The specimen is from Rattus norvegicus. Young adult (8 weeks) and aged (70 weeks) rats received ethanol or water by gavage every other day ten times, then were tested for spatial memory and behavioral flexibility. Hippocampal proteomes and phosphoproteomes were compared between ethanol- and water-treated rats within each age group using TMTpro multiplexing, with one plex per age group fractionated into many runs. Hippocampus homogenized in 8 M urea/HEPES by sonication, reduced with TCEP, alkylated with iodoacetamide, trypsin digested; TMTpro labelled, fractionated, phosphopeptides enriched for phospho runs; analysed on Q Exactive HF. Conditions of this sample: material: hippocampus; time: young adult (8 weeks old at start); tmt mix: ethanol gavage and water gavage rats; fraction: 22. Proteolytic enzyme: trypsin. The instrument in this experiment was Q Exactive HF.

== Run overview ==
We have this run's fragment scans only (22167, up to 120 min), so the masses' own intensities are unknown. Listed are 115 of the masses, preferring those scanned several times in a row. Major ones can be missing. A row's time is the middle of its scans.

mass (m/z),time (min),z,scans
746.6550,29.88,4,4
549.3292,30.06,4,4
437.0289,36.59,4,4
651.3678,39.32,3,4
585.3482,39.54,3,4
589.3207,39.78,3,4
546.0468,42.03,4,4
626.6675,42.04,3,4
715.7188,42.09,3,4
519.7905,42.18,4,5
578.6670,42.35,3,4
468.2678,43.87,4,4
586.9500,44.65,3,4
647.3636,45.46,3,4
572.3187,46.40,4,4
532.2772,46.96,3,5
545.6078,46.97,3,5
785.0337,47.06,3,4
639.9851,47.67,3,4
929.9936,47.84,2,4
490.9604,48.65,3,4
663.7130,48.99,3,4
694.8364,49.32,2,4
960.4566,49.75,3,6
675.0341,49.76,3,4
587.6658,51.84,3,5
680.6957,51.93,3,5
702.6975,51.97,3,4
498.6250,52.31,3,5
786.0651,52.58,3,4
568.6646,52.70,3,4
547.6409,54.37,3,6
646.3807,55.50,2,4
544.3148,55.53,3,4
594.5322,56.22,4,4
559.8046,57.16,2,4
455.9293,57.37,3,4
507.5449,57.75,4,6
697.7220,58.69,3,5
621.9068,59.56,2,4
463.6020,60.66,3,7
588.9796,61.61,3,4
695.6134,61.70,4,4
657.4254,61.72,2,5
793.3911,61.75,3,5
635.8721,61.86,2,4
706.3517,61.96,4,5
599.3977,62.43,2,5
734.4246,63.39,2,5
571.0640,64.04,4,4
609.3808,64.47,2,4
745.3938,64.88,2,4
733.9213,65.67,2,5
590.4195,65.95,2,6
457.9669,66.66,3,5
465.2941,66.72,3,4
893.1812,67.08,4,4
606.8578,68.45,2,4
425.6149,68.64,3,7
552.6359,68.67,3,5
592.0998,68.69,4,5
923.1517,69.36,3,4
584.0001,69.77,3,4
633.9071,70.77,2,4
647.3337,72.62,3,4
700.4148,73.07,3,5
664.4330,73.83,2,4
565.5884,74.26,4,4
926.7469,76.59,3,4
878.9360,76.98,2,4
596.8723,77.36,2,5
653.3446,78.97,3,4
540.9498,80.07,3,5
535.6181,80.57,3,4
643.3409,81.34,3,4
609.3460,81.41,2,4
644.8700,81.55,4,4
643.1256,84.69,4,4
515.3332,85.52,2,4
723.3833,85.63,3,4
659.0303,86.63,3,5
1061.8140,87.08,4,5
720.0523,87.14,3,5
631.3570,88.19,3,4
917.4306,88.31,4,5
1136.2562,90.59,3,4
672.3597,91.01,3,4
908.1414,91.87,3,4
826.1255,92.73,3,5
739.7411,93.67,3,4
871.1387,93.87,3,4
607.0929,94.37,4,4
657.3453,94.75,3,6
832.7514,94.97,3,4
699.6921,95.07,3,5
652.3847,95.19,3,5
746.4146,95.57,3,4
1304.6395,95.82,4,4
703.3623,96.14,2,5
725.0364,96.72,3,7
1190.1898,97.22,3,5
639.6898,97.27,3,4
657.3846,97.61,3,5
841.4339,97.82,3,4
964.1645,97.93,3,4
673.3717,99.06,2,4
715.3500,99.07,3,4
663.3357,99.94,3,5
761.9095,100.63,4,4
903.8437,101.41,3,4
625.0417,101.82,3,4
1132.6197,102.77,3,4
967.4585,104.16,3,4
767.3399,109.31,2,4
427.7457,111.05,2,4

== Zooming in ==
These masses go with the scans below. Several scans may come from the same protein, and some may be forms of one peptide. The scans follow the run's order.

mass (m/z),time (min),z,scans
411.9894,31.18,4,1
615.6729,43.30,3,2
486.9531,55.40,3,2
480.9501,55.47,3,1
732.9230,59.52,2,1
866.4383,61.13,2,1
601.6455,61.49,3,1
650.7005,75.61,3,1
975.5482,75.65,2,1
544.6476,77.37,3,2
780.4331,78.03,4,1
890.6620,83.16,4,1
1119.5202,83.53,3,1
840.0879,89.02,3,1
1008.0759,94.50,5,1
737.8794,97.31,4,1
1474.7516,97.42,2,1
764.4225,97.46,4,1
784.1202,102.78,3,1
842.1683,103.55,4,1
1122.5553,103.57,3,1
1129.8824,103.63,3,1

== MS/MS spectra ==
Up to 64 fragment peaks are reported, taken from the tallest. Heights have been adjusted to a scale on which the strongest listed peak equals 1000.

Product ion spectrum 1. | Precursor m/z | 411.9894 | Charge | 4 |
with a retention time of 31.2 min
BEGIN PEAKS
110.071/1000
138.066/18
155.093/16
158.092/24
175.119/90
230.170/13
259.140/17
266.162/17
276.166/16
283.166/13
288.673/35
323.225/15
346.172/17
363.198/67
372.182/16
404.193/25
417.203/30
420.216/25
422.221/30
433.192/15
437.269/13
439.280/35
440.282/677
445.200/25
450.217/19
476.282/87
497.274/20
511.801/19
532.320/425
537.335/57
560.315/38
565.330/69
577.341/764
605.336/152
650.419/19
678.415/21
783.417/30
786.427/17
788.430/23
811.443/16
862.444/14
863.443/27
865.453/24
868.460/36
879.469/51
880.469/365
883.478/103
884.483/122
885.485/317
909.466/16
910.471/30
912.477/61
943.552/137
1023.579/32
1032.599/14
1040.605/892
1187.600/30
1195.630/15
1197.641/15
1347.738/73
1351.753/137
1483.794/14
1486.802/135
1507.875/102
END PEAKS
Fragment matches: no ion series assigned
Best candidate: unknown

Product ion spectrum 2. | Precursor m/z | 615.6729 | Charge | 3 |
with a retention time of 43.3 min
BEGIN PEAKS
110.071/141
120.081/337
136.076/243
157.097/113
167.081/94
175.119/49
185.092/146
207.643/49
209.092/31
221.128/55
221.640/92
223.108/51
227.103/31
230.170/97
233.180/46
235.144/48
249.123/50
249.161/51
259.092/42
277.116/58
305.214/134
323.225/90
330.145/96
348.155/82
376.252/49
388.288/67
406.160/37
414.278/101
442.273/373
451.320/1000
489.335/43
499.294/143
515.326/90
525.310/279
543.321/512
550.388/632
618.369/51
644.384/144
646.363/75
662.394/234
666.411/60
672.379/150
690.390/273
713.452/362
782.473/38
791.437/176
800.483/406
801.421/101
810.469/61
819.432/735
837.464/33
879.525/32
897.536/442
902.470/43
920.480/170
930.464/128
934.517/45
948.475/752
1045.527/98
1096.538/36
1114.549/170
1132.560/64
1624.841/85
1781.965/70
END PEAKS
Fragment matches: immonium H = 110.071; immonium F = 120.081; immonium Y = 136.076; int PS-28 = 157.097; int PS-18 = 167.081; int PS = 185.092; int EP-18 = 209.092; int TF-28 = 221.128; b1^2 = 221.640; int EP = 227.103; int TF = 249.123; int EE = 259.092; int FE = 277.116; intact tag = 305.214; int PSY-18 = 330.145; int PSY = 348.155; int FEE = 406.160; a1 = 414.278; b1 = 442.273; y1 = 451.320; a2 = 515.326; b2-18 = 525.310; b2 = 543.321; y2 = 550.388; a3 = 662.394; b3-18 = 672.379; b3 = 690.390; y3 = 713.452; y4-18 = 782.473; a4 = 791.437; y4 = 800.483; b4-18 = 801.421; b4 = 819.432; y5-18 = 879.525; y5 = 897.536; a5 = 920.480; b5-18 = 930.464; b5 = 948.475; b6 = 1045.527; b7-18 = 1114.549; b7 = 1132.560
Best candidate: (tmtpro)-HTFEEPSYVK(tmtpro)
Assignment confidence: very high, 99%

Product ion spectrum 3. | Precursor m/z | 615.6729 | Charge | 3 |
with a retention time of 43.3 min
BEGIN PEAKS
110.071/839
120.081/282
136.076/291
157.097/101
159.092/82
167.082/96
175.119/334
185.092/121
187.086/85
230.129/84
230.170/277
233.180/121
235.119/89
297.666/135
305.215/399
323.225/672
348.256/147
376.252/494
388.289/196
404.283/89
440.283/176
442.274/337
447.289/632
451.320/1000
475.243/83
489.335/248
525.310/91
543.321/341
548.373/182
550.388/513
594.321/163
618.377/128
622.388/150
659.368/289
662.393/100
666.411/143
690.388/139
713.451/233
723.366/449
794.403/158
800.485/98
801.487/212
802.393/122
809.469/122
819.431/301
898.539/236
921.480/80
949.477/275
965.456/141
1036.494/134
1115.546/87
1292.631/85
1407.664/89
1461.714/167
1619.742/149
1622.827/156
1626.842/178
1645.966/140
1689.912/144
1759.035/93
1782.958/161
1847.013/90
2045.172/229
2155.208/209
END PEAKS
Same precursor as scan 2 and at about the same time. Recurring here: scan 2's b1, b2, b3, b4, y1, y2, y3 and y4.
Fragment matches: immonium H = 110.071; immonium F = 120.081; immonium Y = 136.076; intact tag = 305.215; b1 = 442.274; y1 = 451.320; b2-18 = 525.310; b2 = 543.321; y2 = 550.388; a3 = 662.393; b3 = 690.388; y3 = 713.451; y4 = 800.485; b4 = 819.431
Best candidate: (tmtpro)-HTFEEPSYVK(tmtpro)
Assignment confidence: very high, 99%

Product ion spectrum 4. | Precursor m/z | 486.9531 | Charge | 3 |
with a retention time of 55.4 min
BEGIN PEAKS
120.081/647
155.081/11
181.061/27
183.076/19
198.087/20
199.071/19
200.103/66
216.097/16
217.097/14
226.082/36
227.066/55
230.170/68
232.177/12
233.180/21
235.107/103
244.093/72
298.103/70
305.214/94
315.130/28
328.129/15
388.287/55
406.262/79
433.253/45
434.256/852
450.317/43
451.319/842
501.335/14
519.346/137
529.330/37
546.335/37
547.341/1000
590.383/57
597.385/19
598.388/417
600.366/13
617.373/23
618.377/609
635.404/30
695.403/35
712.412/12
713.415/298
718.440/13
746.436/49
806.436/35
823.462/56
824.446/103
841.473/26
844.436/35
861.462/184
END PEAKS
Fragment matches: immonium F = 120.081; int AQ = 200.103; int QD-28 = 216.097; int QD = 244.093; intact tag = 305.214; int AQD = 315.130; a1 = 406.262; b1 = 434.256; y1 = 451.319; a2 = 519.346; b2-18 = 529.330; b2 = 547.341; a3 = 590.383; y2 = 598.388; b3-18 = 600.366; b3 = 618.377; y3-18 = 695.403; y3 = 713.415; a4 = 718.440; b4 = 746.436; y4-18 = 823.462; y4-17 = 824.446; y4 = 841.473; b5-17 = 844.436; b5 = 861.462
Best candidate: (tmtpro)-EIAQDFK(tmtpro)
Assignment confidence: very high, 99%

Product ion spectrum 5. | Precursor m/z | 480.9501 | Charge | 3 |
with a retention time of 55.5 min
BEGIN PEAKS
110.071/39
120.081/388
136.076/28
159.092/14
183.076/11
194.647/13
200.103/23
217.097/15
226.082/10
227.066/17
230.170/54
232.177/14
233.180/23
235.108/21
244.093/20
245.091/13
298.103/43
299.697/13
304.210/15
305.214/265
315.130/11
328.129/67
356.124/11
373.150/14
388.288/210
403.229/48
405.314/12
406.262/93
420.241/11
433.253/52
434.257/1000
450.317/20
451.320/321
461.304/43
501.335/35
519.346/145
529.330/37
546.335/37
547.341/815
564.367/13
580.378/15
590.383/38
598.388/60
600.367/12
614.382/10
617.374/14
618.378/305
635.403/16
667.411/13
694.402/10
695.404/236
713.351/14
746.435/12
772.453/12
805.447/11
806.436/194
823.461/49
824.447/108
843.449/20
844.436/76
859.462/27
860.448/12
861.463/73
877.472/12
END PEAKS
Compared with scan 4, the neutral mass is about 18.01 Da lighter. Shared peaks include scan 4's b1, b2, b3, b4, y1 and y2. Shifted by that mass: scan 4's b5 to 843.449, y3 to 695.404, y4 to 823.461.
Fragment matches: immonium F = 120.081; int AQ = 200.103; int D(-h2o)F-28 = 217.097; int QD(-h2o) = 226.082; int D(-h2o)F = 245.091; y2^2 = 299.697; intact tag = 305.214; int QD(-h2o)F = 373.150; y4-18^2 = 403.229; a1 = 406.262; b1 = 434.257; y1 = 451.320; a2 = 519.346; b2-18 = 529.330; b2 = 547.341; y2-18 = 580.378; a3 = 590.383; y2 = 598.388; b3-18 = 600.367; b3 = 618.378; y3 = 695.404; b4 = 746.435; y4-18 = 805.447; y4-17 = 806.436; y4 = 823.461; b5 = 843.449; y5-17 = 877.472
Best candidate: (tmtpro)-EIAQD(-h2o)FK(tmtpro)
Assignment confidence: high, 90%

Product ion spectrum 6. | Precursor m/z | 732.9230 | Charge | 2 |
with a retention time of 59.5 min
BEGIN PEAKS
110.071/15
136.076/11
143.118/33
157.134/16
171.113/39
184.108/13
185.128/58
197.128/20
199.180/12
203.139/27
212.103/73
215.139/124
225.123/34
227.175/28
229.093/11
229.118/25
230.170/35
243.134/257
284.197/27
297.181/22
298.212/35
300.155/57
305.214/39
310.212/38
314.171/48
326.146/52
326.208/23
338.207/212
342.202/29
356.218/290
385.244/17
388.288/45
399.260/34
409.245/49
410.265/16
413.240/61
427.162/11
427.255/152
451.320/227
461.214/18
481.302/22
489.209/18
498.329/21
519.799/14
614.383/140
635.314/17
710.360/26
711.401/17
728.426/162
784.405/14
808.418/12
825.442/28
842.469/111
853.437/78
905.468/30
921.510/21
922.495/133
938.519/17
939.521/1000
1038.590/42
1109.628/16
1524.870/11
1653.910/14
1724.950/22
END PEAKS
Fragment matches: immonium Y = 136.076; int AV-28 = 143.118; int LA-28 = 157.134; int AV = 171.113; int PN-28 = 184.108; int LA = 185.128; int VP = 197.128; int LL-28 = 199.180; int PN = 212.103; a2 = 215.139; b2-18 = 225.123; int LL = 227.175; int NN = 229.093; b2 = 243.134; int LAV = 284.197; int LLA = 298.212; intact tag = 305.214; int PNN = 326.146; b3-18 = 338.207; b3 = 356.218; a4 = 399.260; b4-18 = 409.245; b4 = 427.255; y1 = 451.320; int PNNY = 489.209; y6^2 = 519.799; y2 = 614.383; y3-17 = 711.401; y3 = 728.426; y4-17 = 825.442; y4 = 842.469; y5-17 = 922.495; y5 = 939.521; y6 = 1038.590; y7 = 1109.628
Best candidate: ELLAVPNNYK(tmtpro)
Assignment confidence: very high, 99%

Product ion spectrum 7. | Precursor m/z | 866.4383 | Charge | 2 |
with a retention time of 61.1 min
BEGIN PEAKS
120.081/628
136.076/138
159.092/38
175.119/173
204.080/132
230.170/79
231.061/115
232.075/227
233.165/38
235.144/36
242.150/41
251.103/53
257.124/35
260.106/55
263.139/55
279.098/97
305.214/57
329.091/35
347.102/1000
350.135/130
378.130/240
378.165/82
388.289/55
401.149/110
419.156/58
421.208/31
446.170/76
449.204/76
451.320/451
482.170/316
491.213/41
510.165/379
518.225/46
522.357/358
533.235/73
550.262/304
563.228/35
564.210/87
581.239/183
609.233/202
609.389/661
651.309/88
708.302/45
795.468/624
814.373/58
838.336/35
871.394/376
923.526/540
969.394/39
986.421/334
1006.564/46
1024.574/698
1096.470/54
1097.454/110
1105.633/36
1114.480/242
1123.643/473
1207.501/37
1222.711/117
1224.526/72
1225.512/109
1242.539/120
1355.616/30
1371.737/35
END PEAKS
Fragment matches: immonium Y = 136.076; immonium W = 159.092; a2 = 204.080; b2 = 232.075; int YV-28 = 235.144; int DY-28 = 251.103; int YV = 263.139; int DY = 279.098; intact tag = 305.214; b3-18 = 329.091; b3 = 347.102; int ADY = 350.135; int DYV = 378.165; int ADYV = 449.204; y1 = 451.320; a4 = 482.170; b4 = 510.165; y2 = 522.357; a5 = 581.239; b5 = 609.233; y3 = 609.389; b6 = 708.302; y4 = 795.468; y6 = 923.526; y7-18 = 1006.564; y7 = 1024.574; y8-18 = 1105.633; y8 = 1123.643; y9 = 1222.711
Best candidate: C(cam)ADYVVTGAWSAK(tmtpro)
Assignment confidence: very high, 99%

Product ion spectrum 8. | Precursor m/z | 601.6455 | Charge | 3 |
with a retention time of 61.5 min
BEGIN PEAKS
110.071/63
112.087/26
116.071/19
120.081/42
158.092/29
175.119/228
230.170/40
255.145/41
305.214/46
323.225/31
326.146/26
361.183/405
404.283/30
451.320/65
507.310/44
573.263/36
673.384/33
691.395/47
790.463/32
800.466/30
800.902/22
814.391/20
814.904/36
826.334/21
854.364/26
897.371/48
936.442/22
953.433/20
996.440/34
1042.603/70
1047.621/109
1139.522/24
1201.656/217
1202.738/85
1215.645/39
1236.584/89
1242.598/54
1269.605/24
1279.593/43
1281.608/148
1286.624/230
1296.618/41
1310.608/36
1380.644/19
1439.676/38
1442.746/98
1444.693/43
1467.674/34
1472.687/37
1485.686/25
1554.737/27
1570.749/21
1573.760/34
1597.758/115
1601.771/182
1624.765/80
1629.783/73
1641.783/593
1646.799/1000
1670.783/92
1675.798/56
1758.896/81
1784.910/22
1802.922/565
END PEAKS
Fragment matches: immonium R-17 = 112.087; immonium F = 120.081; y1-17 = 158.092; y1 = 175.119; intact tag = 305.214; y3 = 361.183; b2 = 507.310; b4-18 = 673.384; b4 = 691.395; b5 = 790.463; y7-17 = 826.334; y8-17 = 897.371; y9-17 = 996.440; y12-17 = 1279.593; y12 = 1296.618; y13-17 = 1380.644; b11 = 1442.746; precursor = 1802.922
Best candidate: (tmtpro)-TTPSVVAFTPDGER, carrying a sodium ion in place of a proton (+21.982 Da) at an undetermined site
Assignment confidence: low, 40%
Other possibilities: something unlisted, low, 60%

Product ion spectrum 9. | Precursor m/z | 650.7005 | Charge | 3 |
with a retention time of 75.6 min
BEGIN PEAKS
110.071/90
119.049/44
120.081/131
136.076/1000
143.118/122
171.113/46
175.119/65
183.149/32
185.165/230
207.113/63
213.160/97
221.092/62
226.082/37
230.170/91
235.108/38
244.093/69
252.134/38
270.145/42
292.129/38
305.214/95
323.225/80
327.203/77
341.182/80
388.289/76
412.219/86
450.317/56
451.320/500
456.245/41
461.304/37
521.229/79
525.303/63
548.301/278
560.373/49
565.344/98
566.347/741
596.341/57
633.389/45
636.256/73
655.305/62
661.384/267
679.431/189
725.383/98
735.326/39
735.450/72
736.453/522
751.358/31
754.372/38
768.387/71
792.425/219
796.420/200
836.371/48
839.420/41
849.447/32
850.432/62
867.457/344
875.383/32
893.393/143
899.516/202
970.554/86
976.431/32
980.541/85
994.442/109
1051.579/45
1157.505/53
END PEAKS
Fragment matches: immonium Y = 136.076; int GL-28 = 143.118; int GL = 171.113; a2 = 185.165; int AY-28 = 207.113; b2 = 213.160; int YG = 221.092; int NE-18 = 226.082; int AY = 235.108; int NE = 244.093; int PTA-18 = 252.134; int PTA = 270.145; int AYG = 292.129; intact tag = 305.214; b3 = 327.203; int PTAA = 341.182; int PTAAA = 412.219; y1 = 451.320; b4 = 456.245; int PTAAAL = 525.303; y2 = 566.347; y3 = 679.431; b7 = 725.383; y4 = 736.453; b8 = 796.420; b9-18 = 849.447; b9-17 = 850.432; b9 = 867.457; y5 = 899.516; y6 = 970.554; b10 = 980.541; b11 = 1051.579
Best candidate: VINEPTAAALAYGLDK(tmtpro)
Assignment confidence: very high, 99%

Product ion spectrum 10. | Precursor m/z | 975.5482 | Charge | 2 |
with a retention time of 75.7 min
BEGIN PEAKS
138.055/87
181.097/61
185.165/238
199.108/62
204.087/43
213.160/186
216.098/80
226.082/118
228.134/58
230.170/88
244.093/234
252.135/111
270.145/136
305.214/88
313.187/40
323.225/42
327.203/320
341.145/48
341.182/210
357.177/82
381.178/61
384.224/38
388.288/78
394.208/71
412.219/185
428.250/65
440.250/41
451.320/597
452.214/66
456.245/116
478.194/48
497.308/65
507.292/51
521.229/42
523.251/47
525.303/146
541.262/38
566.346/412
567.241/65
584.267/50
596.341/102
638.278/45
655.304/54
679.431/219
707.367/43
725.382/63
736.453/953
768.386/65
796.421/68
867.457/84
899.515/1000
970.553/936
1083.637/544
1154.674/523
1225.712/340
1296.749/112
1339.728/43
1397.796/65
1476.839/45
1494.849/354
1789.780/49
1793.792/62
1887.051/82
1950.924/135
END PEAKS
Same neutral mass as scan 9, at another charge and at about the same time. Shared peaks include scan 9's b8, b9, y1, y2, y3, y4, y5 and y6.
Fragment matches: int PT-18 = 181.097; a2 = 185.165; int PT = 199.108; b2 = 213.160; int NE-28 = 216.098; int NE-18 = 226.082; int IN = 228.134; int NE = 244.093; int PTA-18 = 252.135; int PTA = 270.145; intact tag = 305.214; b3 = 327.203; int NEP = 341.145; int PTAA = 341.182; int INE = 357.177; int PTAAA = 412.219; a4 = 428.250; y1 = 451.320; b4 = 456.245; int PTAAAL = 525.303; y2 = 566.346; y3 = 679.431; b7-18 = 707.367; b7 = 725.382; y4 = 736.453; b8 = 796.421; b9 = 867.457; y5 = 899.515; y6 = 970.553; y7 = 1083.637; y8 = 1154.674; y9 = 1225.712; y10 = 1296.749; y11 = 1397.796; y12-18 = 1476.839; y12 = 1494.849
Best candidate: VINEPTAAALAYGLDK(tmtpro)
Assignment confidence: very high, 99%

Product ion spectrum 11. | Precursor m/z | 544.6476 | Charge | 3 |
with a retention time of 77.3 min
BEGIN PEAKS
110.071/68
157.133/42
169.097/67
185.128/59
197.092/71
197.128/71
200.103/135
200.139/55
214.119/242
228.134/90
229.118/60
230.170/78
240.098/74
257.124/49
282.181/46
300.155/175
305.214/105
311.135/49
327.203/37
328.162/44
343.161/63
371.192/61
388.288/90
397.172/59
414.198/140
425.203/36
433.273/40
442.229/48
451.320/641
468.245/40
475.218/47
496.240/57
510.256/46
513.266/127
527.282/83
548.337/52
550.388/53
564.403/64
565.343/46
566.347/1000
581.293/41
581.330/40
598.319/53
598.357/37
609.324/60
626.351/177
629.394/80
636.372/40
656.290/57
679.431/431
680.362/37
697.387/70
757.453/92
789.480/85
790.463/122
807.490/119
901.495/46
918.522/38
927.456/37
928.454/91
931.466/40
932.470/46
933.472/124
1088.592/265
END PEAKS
Fragment matches: int AL-28 = 157.133; int AL = 185.128; b2-17 = 197.092; int AQ = 200.103; int NL-28 = 200.139; b2 = 214.119; int NL = 228.134; int LD = 229.118; int QQ = 257.124; int LDA = 300.155; intact tag = 305.214; b3 = 327.203; int AQQ = 328.162; int NLD = 343.161; int DALA = 371.192; int NLDA = 414.198; b4-17 = 425.203; b4 = 442.229; y1 = 451.320; b5-17 = 496.240; b5 = 513.266; y2-18 = 548.337; y2 = 566.347; a6 = 598.357; b6-17 = 609.324; b6 = 626.351; y3 = 679.431; b7-17 = 680.362; b7 = 697.387; y4-18 = 789.480; y4-17 = 790.463; y4 = 807.490; y5-17 = 918.522
Best candidate: VNLDALAQQLDK(tmtpro)
Assignment confidence: very high, 99%

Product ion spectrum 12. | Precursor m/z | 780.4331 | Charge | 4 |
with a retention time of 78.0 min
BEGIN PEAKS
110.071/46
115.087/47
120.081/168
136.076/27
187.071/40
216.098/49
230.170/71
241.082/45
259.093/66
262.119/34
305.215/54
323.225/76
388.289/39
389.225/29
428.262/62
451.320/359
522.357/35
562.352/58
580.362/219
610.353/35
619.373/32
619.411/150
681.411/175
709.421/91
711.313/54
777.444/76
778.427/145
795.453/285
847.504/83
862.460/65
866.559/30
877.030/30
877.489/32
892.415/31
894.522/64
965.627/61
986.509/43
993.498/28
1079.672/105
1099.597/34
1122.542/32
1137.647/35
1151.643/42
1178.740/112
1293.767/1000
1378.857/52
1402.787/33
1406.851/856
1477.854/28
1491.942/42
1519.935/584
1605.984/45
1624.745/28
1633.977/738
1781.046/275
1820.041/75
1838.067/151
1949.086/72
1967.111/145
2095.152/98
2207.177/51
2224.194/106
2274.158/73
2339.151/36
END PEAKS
Fragment matches: immonium F = 120.081; int GE = 187.071; int NT = 216.098; int EE-18 = 241.082; int EE = 259.093; int NF = 262.119; intact tag = 305.215; y4-18^2 = 389.225; y1 = 451.320; y2-18 = 562.352; y2 = 580.362; y3 = 681.411; y4-18 = 777.444; y4-17 = 778.427; y4 = 795.453; b2 = 866.559; y5-17 = 877.489; y5 = 894.522; b3 = 965.627; b4 = 1079.672; b5 = 1178.740; b6 = 1293.767; a7 = 1378.857; b7 = 1406.851; a8 = 1491.942; b8 = 1519.935; a9 = 1605.984; b9 = 1633.977; b10 = 1781.046; b11 = 1838.067; b12-18 = 1949.086; b12 = 1967.111; b14-18 = 2207.177
Best candidate: (tmtpro)-EK(tmtpro)VNVDIINFGEEEVNTEK(tmtpro)
Assignment confidence: very high, 99%

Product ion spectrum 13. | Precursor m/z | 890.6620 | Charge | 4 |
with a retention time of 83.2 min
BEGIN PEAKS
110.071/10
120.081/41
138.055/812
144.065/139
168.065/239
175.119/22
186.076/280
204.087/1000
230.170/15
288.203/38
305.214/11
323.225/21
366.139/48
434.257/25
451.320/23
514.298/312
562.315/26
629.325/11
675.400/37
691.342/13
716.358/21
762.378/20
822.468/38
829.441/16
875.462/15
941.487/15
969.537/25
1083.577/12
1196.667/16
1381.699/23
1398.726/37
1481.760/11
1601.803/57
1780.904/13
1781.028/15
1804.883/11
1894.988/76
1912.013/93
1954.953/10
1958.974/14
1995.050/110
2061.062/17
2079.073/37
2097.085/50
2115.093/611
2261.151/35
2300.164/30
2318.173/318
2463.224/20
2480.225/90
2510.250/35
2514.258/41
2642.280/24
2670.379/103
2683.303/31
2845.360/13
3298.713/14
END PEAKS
Fragment matches: immonium F = 120.081; HexNAc fragment = 138.055; HexNAc fragment = 144.065; HexNAc-2H2O = 168.065; y1 = 175.119; HexNAc-H2O = 186.076; HexNAc = 204.087; y2 = 288.203; intact tag = 305.214; HexHexNAc = 366.139; b1 = 434.257; y4 = 514.298; b2 = 562.315; y5 = 629.325; b3 = 675.400; y6 = 716.358; b4 = 822.468; y7 = 829.441; b5 = 969.537; b6 = 1083.577; b7 = 1196.667; b9-17 = 1381.699; b9 = 1398.726; Y0 = 1912.013; Y1 = 2115.093; Y1+Fuc = 2261.151; Y2 = 2318.173; Y3 = 2480.225; Y4 = 2642.280
Best candidate: (tmtpro)-EQLFFN(HexNAc5Hex3Fuc1)LSDPELR
Assignment confidence: high, 90%

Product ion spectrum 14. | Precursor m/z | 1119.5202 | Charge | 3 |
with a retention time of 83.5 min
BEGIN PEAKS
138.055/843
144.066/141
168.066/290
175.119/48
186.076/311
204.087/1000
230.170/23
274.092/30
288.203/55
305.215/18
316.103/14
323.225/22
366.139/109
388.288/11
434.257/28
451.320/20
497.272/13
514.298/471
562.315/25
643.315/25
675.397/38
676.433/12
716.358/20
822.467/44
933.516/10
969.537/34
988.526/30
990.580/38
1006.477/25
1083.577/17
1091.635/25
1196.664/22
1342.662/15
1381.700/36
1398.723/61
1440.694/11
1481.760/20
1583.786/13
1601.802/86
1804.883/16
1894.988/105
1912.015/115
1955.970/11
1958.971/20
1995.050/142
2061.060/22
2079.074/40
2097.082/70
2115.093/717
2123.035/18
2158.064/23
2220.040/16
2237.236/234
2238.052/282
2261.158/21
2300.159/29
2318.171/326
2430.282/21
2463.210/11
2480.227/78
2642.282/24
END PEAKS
Fragment matches: HexNAc fragment = 138.055; HexNAc fragment = 144.066; HexNAc-2H2O = 168.066; y1 = 175.119; HexNAc-H2O = 186.076; HexNAc = 204.087; y2 = 288.203; intact tag = 305.215; HexHexNAc = 366.139; b1 = 434.257; y4-17 = 497.272; y4 = 514.298; b2 = 562.315; b3 = 675.397; y6 = 716.358; b4 = 822.467; b5 = 969.537; b6 = 1083.577; b7 = 1196.664; b9-17 = 1381.700; b9 = 1398.723; Y0 = 1912.015; Y1 = 2115.093; Y1+Fuc = 2261.158; Y2 = 2318.171; Y3 = 2480.227; Y4 = 2642.282
Best candidate: (tmtpro)-EQLFFN(HexNAc4Hex3Fuc1)LSDPELR
Assignment confidence: high, 90%

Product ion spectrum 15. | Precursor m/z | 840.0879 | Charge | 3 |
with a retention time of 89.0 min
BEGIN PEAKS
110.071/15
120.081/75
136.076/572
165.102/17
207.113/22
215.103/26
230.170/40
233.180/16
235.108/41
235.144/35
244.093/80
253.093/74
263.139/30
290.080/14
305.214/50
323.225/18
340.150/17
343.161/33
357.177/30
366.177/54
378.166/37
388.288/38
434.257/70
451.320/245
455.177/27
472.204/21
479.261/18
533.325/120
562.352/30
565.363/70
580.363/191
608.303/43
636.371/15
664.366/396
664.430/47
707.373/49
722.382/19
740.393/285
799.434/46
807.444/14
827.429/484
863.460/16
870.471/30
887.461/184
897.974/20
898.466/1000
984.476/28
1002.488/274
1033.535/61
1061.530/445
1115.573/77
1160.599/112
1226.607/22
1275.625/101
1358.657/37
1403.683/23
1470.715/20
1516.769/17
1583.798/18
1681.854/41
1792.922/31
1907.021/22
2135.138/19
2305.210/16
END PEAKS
Fragment matches: immonium F = 120.081; immonium Y = 136.076; int YA-28 = 207.113; int VD = 215.103; int YA = 235.108; int YV-28 = 235.144; int DQ = 244.093; int YV = 263.139; int C(cam)E = 290.080; intact tag = 305.214; int VDQ = 343.161; int DQL = 357.177; int YVD = 378.166; b1 = 434.257; y1 = 451.320; int DQLD = 472.204; b2 = 533.325; y2-18 = 562.352; y2 = 580.363; a3 = 636.371; b3 = 664.366; y3-18 = 722.382; y3 = 740.393; a4 = 799.434; b4 = 827.429; a5 = 870.471; y4 = 887.461; b5 = 898.466; y5-18 = 984.476; y5 = 1002.488; a6 = 1033.535; b6 = 1061.530; y6 = 1115.573; b7 = 1160.599; y7-17 = 1226.607; b8 = 1275.625; y8 = 1358.657; b9 = 1403.683; b10 = 1516.769
Best candidate: (tmtpro)-EVMYAYVDQLDFC(cam)EK(tmtpro)
Assignment confidence: very high, 99%

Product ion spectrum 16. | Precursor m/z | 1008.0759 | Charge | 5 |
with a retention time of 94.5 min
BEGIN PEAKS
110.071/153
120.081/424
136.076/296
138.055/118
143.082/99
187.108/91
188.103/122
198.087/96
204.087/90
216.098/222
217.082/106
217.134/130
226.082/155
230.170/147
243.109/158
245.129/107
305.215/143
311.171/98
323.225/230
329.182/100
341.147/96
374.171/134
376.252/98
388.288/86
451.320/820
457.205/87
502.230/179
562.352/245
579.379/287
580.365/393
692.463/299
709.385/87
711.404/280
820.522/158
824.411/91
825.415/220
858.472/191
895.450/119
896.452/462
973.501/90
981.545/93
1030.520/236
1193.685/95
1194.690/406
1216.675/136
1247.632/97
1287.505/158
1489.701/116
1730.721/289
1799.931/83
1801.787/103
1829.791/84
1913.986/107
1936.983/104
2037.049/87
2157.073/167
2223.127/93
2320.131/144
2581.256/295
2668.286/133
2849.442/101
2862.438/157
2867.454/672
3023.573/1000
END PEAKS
Fragment matches: no ion series assigned
Best candidate: unassigned

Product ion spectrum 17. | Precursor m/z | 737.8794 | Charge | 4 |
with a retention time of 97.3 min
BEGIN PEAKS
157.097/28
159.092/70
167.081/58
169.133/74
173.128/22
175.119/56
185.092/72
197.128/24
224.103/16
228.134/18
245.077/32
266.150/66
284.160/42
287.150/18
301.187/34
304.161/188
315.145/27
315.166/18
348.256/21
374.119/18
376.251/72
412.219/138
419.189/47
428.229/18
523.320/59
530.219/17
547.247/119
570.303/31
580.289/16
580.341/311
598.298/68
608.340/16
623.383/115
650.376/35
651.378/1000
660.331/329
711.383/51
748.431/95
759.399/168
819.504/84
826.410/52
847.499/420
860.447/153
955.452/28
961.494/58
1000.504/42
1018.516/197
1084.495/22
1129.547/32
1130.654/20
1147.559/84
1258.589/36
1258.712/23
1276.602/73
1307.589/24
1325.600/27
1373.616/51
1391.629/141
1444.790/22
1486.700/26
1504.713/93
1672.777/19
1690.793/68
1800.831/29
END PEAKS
Fragment matches: int PS-28 = 157.097; immonium W = 159.092; int PS-18 = 167.081; int PV-28 = 169.133; y1 = 175.119; int PS = 185.092; int PV = 197.128; int VQ = 228.134; int DE = 245.077; int VPS-18 = 266.150; int VPS = 284.160; int QW-28 = 287.150; y2 = 304.161; int QW = 315.145; int SVQ = 315.166; a1 = 348.256; int DEE = 374.119; b1 = 376.251; int PSVQ = 412.219; y3 = 419.189; int QWL = 428.229; b2 = 523.320; y4-17 = 530.219; y4 = 547.247; b3 = 580.341; int PSVQW = 598.298; int PVPSVQ = 608.340; a4 = 623.383; b4 = 651.378; y5 = 660.331; int PSVQWL = 711.383; b5 = 748.431; y6 = 759.399; a6 = 819.504; b6 = 847.499; y7 = 860.447; y8 = 961.494; y9-18 = 1000.504; y9 = 1018.516; y10-18 = 1129.547; b9 = 1130.654; y10 = 1147.559; y11-18 = 1258.589; b10 = 1258.712; y11 = 1276.602; y12-18 = 1373.616; y12 = 1391.629; b11 = 1444.790; y13-18 = 1486.700; y13 = 1504.713; y14-18 = 1672.777; y14 = 1690.793; y15-18 = 1800.831
Best candidate: (tmtpro)-AFGAPVPSVQWLDEEGTTVLQDER
Assignment confidence: very high, 99%

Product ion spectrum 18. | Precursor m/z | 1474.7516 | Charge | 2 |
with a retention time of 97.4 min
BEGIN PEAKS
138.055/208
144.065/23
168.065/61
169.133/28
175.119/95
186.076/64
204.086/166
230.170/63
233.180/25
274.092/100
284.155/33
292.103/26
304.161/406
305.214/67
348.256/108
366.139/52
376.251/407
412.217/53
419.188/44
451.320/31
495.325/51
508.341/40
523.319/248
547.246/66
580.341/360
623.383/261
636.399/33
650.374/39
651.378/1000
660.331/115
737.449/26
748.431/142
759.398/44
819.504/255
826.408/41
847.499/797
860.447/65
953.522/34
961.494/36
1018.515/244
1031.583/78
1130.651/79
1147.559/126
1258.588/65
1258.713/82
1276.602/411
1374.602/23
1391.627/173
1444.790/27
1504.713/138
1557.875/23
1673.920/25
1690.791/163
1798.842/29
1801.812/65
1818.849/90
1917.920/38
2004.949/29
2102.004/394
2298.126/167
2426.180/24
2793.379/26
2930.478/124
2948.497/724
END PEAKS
Same neutral mass as scan 17, in a different charge state and at about the same time. The peaks in common include scan 17's y7, y8, y9, y10, y11, y12, y13 and y14.
Fragment matches: y1 = 175.119; y2 = 304.161; intact tag = 305.214; a1 = 348.256; b1 = 376.251; int PSVQ = 412.217; y3 = 419.188; a2 = 495.325; b2 = 523.319; y4 = 547.246; b3 = 580.341; a4 = 623.383; b4 = 651.378; y5 = 660.331; b5 = 748.431; y6 = 759.398; a6 = 819.504; b6 = 847.499; y7 = 860.447; y8 = 961.494; y9 = 1018.515; b8 = 1031.583; b9 = 1130.651; y10 = 1147.559; y11-18 = 1258.588; b10 = 1258.713; y11 = 1276.602; y12-17 = 1374.602; y12 = 1391.627; b11 = 1444.790; y13 = 1504.713; b12 = 1557.875; y14 = 1690.791; y15-17 = 1801.812; y15 = 1818.849; y16 = 1917.920; y17 = 2004.949; y18 = 2102.004; y20 = 2298.126; y22 = 2426.180; precursor = 2948.497
Best candidate: (tmtpro)-AFGAPVPSVQWLDEEGTTVLQDER
Assignment confidence: very high, 99%

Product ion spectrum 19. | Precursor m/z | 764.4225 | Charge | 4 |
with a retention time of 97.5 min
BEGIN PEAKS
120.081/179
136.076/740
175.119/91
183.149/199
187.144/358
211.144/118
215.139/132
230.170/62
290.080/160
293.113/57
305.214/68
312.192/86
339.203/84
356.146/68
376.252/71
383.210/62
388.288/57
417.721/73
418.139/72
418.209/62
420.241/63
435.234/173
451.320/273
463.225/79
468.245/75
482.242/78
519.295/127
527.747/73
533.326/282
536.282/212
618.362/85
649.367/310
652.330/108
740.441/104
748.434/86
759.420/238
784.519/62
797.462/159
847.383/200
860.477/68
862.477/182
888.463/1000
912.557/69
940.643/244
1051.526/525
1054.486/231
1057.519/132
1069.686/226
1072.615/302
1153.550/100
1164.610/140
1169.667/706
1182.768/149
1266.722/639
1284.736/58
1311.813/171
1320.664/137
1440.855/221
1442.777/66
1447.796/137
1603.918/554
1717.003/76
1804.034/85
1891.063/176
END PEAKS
Fragment matches: immonium Y = 136.076; int LP-28 = 183.149; int LP = 211.144; int EY = 293.113; intact tag = 305.214; int PEE = 356.146; b1 = 420.241; y1 = 451.320; b2 = 533.326; b4 = 759.420; b5 = 888.463; y3 = 940.643; b6 = 1051.526; y4 = 1069.686; b7 = 1164.610; y5 = 1182.768; y6 = 1311.813; b9-18 = 1320.664; y7 = 1440.855; y8 = 1603.918; y9 = 1717.003; y10 = 1804.034; y11 = 1891.063
Best candidate: (tmtpro)-DLPEEYLSSIYEEIEGK(tmtpro)K(tmtpro)
Assignment confidence: very high, 99%

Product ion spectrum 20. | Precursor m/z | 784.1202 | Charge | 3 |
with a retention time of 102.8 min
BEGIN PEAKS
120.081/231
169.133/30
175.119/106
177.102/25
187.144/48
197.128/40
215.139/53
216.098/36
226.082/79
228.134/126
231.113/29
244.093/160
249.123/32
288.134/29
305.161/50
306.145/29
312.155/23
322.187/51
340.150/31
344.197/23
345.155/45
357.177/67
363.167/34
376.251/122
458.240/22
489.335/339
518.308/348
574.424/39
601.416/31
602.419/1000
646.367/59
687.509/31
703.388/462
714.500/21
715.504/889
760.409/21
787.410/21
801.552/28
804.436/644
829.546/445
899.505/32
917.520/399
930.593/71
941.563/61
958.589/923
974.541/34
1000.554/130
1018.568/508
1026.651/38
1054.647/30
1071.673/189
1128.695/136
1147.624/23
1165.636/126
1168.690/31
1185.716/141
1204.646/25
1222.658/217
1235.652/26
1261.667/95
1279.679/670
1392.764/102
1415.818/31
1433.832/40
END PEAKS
Fragment matches: immonium F = 120.081; int PV-28 = 169.133; y1 = 175.119; int TL-28 = 187.144; int PV = 197.128; int TL = 215.139; int NE-28 = 216.098; int NE-18 = 226.082; int LN = 228.134; int FT-18 = 231.113; int NE = 244.093; int FT = 249.123; int GFT-18 = 288.134; y2-17 = 305.161; int GFT = 306.145; y2 = 322.187; int PVF = 344.197; int LNE = 357.177; int GGFT = 363.167; b1 = 376.251; b2 = 489.335; y4 = 518.308; a3 = 574.424; b3 = 602.419; y5 = 646.367; a4 = 687.509; y6 = 703.388; b4 = 715.504; y7-17 = 787.410; a5 = 801.552; y7 = 804.436; b5 = 829.546; y8-18 = 899.505; y8 = 917.520; a6 = 930.593; b6-17 = 941.563; b6 = 958.589; y9-18 = 1000.554; y9 = 1018.568; b7-17 = 1054.647; b7 = 1071.673; b8 = 1128.695; y10-18 = 1147.624; y10 = 1165.636; b9-17 = 1168.690; b9 = 1185.716; y11-18 = 1204.646; y11 = 1222.658; y12-18 = 1261.667; y12 = 1279.679; y13 = 1392.764; b11-18 = 1415.818; b11 = 1433.832
Best candidate: (tmtpro)-ALLLNELGGFTLTGQPVFR
Assignment confidence: very high, 99%

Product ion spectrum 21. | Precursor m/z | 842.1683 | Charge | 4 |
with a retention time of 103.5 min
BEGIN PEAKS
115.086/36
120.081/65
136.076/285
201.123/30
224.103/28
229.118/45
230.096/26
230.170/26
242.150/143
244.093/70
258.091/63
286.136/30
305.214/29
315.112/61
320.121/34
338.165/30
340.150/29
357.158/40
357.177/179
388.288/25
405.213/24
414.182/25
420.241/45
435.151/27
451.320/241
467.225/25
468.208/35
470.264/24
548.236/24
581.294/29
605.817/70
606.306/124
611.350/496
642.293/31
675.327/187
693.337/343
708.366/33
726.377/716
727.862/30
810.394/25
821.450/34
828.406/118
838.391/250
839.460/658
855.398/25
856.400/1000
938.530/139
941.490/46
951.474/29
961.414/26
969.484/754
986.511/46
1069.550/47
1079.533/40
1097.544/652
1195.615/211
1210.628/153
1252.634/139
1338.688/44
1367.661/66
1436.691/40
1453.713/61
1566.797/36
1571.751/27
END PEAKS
Fragment matches: immonium F = 120.081; immonium Y = 136.076; int DL-28 = 201.123; int DL = 229.118; int PC(cam)-28 = 230.096; int LQ = 242.150; int QD = 244.093; int PC(cam) = 258.091; intact tag = 305.214; int GPC(cam) = 315.112; int PC(cam)V = 357.158; int LQD = 357.177; int YLQ = 405.213; int GPC(cam)V = 414.182; b1 = 420.241; int DGFD = 435.151; y1 = 451.320; int LQDL = 470.264; b3 = 606.306; y2 = 611.350; b4-18 = 675.327; b4 = 693.337; y3-18 = 708.366; y3 = 726.377; y4-18 = 821.450; a5 = 828.406; b5-18 = 838.391; y4 = 839.460; b5 = 856.400; y5 = 938.530; a6 = 941.490; b6-18 = 951.474; b6 = 969.484; a7 = 1069.550; b7-18 = 1079.533; b7 = 1097.544; y7 = 1195.615; b8 = 1210.628; y8 = 1252.634; b9 = 1338.688; y9 = 1367.661; b10-17 = 1436.691; b10 = 1453.713; b11 = 1566.797; y11 = 1571.751
Best candidate: (tmtpro)-DGESYLQLQDLLDGFDGPC(cam)VLDC(cam)K(tmtpro)
Assignment confidence: very high, 99%

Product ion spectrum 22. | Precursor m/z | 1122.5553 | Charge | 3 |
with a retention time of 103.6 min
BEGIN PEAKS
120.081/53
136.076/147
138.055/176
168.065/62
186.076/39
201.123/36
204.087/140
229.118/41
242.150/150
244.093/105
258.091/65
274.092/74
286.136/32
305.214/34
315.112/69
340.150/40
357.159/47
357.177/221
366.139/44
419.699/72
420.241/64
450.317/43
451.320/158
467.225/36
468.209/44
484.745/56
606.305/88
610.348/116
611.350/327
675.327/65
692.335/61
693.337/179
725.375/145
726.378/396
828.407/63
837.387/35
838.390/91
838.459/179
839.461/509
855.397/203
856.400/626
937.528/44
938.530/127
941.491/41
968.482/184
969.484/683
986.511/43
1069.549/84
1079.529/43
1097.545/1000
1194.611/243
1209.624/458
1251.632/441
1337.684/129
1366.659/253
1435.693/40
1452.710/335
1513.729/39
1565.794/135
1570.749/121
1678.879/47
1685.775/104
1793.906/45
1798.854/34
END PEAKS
Same neutral mass as scan 21, at another charge and at about the same time. Shared peaks include scan 21's b5, b6, b7, y1, y2, y3, y4 and y5.
Fragment matches: immonium F = 120.081; immonium Y = 136.076; int DL-28 = 201.123; int DL = 229.118; int LQ = 242.150; int QD = 244.093; int PC(cam) = 258.091; intact tag = 305.214; int GPC(cam) = 315.112; int PC(cam)V = 357.159; int LQD = 357.177; b1 = 420.241; y1 = 451.320; b3 = 606.305; y2 = 611.350; b4-18 = 675.327; b4 = 693.337; y3 = 726.378; a5 = 828.407; b5-18 = 838.390; y4 = 839.461; b5 = 856.400; y5 = 938.530; a6 = 941.491; b6 = 969.484; a7 = 1069.549; b7-18 = 1079.529; b7 = 1097.545; b10-18 = 1435.693
Best candidate: (tmtpro)-DGESYLQLQDLLDGFDGPC(cam)VLDC(cam)K(tmtpro)
Assignment confidence: high, 90%

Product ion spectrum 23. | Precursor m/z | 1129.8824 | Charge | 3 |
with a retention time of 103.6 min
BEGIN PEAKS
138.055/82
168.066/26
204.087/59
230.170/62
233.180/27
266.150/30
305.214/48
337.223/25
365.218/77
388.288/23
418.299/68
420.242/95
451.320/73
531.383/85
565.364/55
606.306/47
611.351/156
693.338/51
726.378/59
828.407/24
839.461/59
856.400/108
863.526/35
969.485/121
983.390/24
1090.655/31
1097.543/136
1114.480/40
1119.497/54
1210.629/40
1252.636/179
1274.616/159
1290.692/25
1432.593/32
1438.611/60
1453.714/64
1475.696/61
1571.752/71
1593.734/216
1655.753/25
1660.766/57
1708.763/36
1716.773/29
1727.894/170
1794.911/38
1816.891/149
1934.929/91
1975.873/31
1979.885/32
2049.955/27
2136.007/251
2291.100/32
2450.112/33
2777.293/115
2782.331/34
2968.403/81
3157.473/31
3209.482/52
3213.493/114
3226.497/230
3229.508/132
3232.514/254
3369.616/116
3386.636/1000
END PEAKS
Relative to scan 21, the neutral mass is about 21.98 Da heavier. The peaks in common include that scan's b8, b10, y1, y2, y3, y4, y8 and y11.
Fragment matches: intact tag = 305.214; b1 = 420.242; y1 = 451.320; b3 = 606.306; y2 = 611.351; b4 = 693.338; y3 = 726.378; a5 = 828.407; y4 = 839.461; b5 = 856.400; b6 = 969.485; b7 = 1097.543; b8 = 1210.629; y8 = 1252.636; b10 = 1453.714; y23-18^2 = 1475.696; y11 = 1571.752; y12 = 1708.763; b13 = 1816.891; y14 = 1934.929; y15 = 2049.955; b16 = 2136.007; y17 = 2291.100; b19 = 2450.112; b22 = 2777.293; y21 = 2782.331; y23 = 2968.403
Best candidate: (tmtpro)-DGESYLQLQDLLDGFDGPC(cam)VLDC(cam)K(tmtpro) plus a sodium ion in place of a proton (+21.982 Da), site not determined
Assignment confidence: high, 90%

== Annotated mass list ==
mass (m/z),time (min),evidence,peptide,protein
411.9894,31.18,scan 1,unassigned,-
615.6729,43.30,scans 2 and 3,(tmtpro)-HTFEEPSYVK(tmtpro),Mt-co1
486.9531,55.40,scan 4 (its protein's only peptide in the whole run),(tmtpro)-EIAQDFK(tmtpro),Histone H3.1 (Q6LED0) (or a close relative) (rests on one peptide)
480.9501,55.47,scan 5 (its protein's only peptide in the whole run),(tmtpro)-EIAQD(-h2o)FK(tmtpro),Histone H3.1 (Q6LED0) (or a close relative) (rests on one peptide)
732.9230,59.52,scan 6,ELLAVPNNYK(tmtpro),Psat1
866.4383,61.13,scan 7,C(cam)ADYVVTGAWSAK(tmtpro),Psat1
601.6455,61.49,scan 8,(tmtpro)-TTPSVVAFTPDGER with a sodium ion in place of a proton (+21.982 Da) (unlocalised) (only a guess),"Hspa9, if the peptide is right"
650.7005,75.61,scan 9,VINEPTAAALAYGLDK(tmtpro),Hspa9
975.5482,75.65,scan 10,VINEPTAAALAYGLDK(tmtpro),Hspa9
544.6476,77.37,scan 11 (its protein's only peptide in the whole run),VNLDALAQQLDK(tmtpro),Abhd11 (rests on one peptide)
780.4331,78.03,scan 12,(tmtpro)-EK(tmtpro)VNVDIINFGEEEVNTEK(tmtpro),Psmd4
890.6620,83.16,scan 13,(tmtpro)-EQLFFN(HexNAc5Hex3Fuc1)LSDPELR,L1cam
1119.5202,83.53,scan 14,(tmtpro)-EQLFFN(HexNAc4Hex3Fuc1)LSDPELR,L1cam
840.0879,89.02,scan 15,(tmtpro)-EVMYAYVDQLDFC(cam)EK(tmtpro),Arfgef2
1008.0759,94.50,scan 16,unassigned,-
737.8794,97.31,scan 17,(tmtpro)-AFGAPVPSVQWLDEEGTTVLQDER,L1cam
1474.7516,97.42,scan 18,(tmtpro)-AFGAPVPSVQWLDEEGTTVLQDER,L1cam
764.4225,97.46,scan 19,(tmtpro)-DLPEEYLSSIYEEIEGK(tmtpro)K(tmtpro),Arfgef2
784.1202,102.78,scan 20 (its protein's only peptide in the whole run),(tmtpro)-ALLLNELGGFTLTGQPVFR,a variant or close relative of Slc8a1 (rests on one peptide)
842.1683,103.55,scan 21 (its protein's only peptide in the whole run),(tmtpro)-DGESYLQLQDLLDGFDGPC(cam)VLDC(cam)K(tmtpro),Itpka (rests on one peptide)
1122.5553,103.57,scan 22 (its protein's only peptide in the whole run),(tmtpro)-DGESYLQLQDLLDGFDGPC(cam)VLDC(cam)K(tmtpro),Itpka (rests on one peptide)
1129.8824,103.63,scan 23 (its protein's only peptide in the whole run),(tmtpro)-DGESYLQLQDLLDGFDGPC(cam)VLDC(cam)K(tmtpro) + a sodium ion in place of a proton (+21.982 Da) (site open),Itpka (rests on one peptide)

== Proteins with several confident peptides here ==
- Scans 6 and 7: 2 peptides of Phosphoserine aminotransferase (Psat1, A0A0G2KAC0). These scans cover residues 62-71 and 98-110 of its 370 residues.
- Scans 13, 14, 17 and 18: 2 peptides of Neural cell adhesion molecule L1 (L1cam, Q05695). These scans cover residues 449-472 and 963-975 of its 1259 residues.
- Scans 15 and 19: 2 peptides of Brefeldin A-inhibited guanine nucleotide-exchange protein 2 (Arfgef2, Q7TSU1). These scans cover residues 713-727 and 816-833 of its 1791 residues.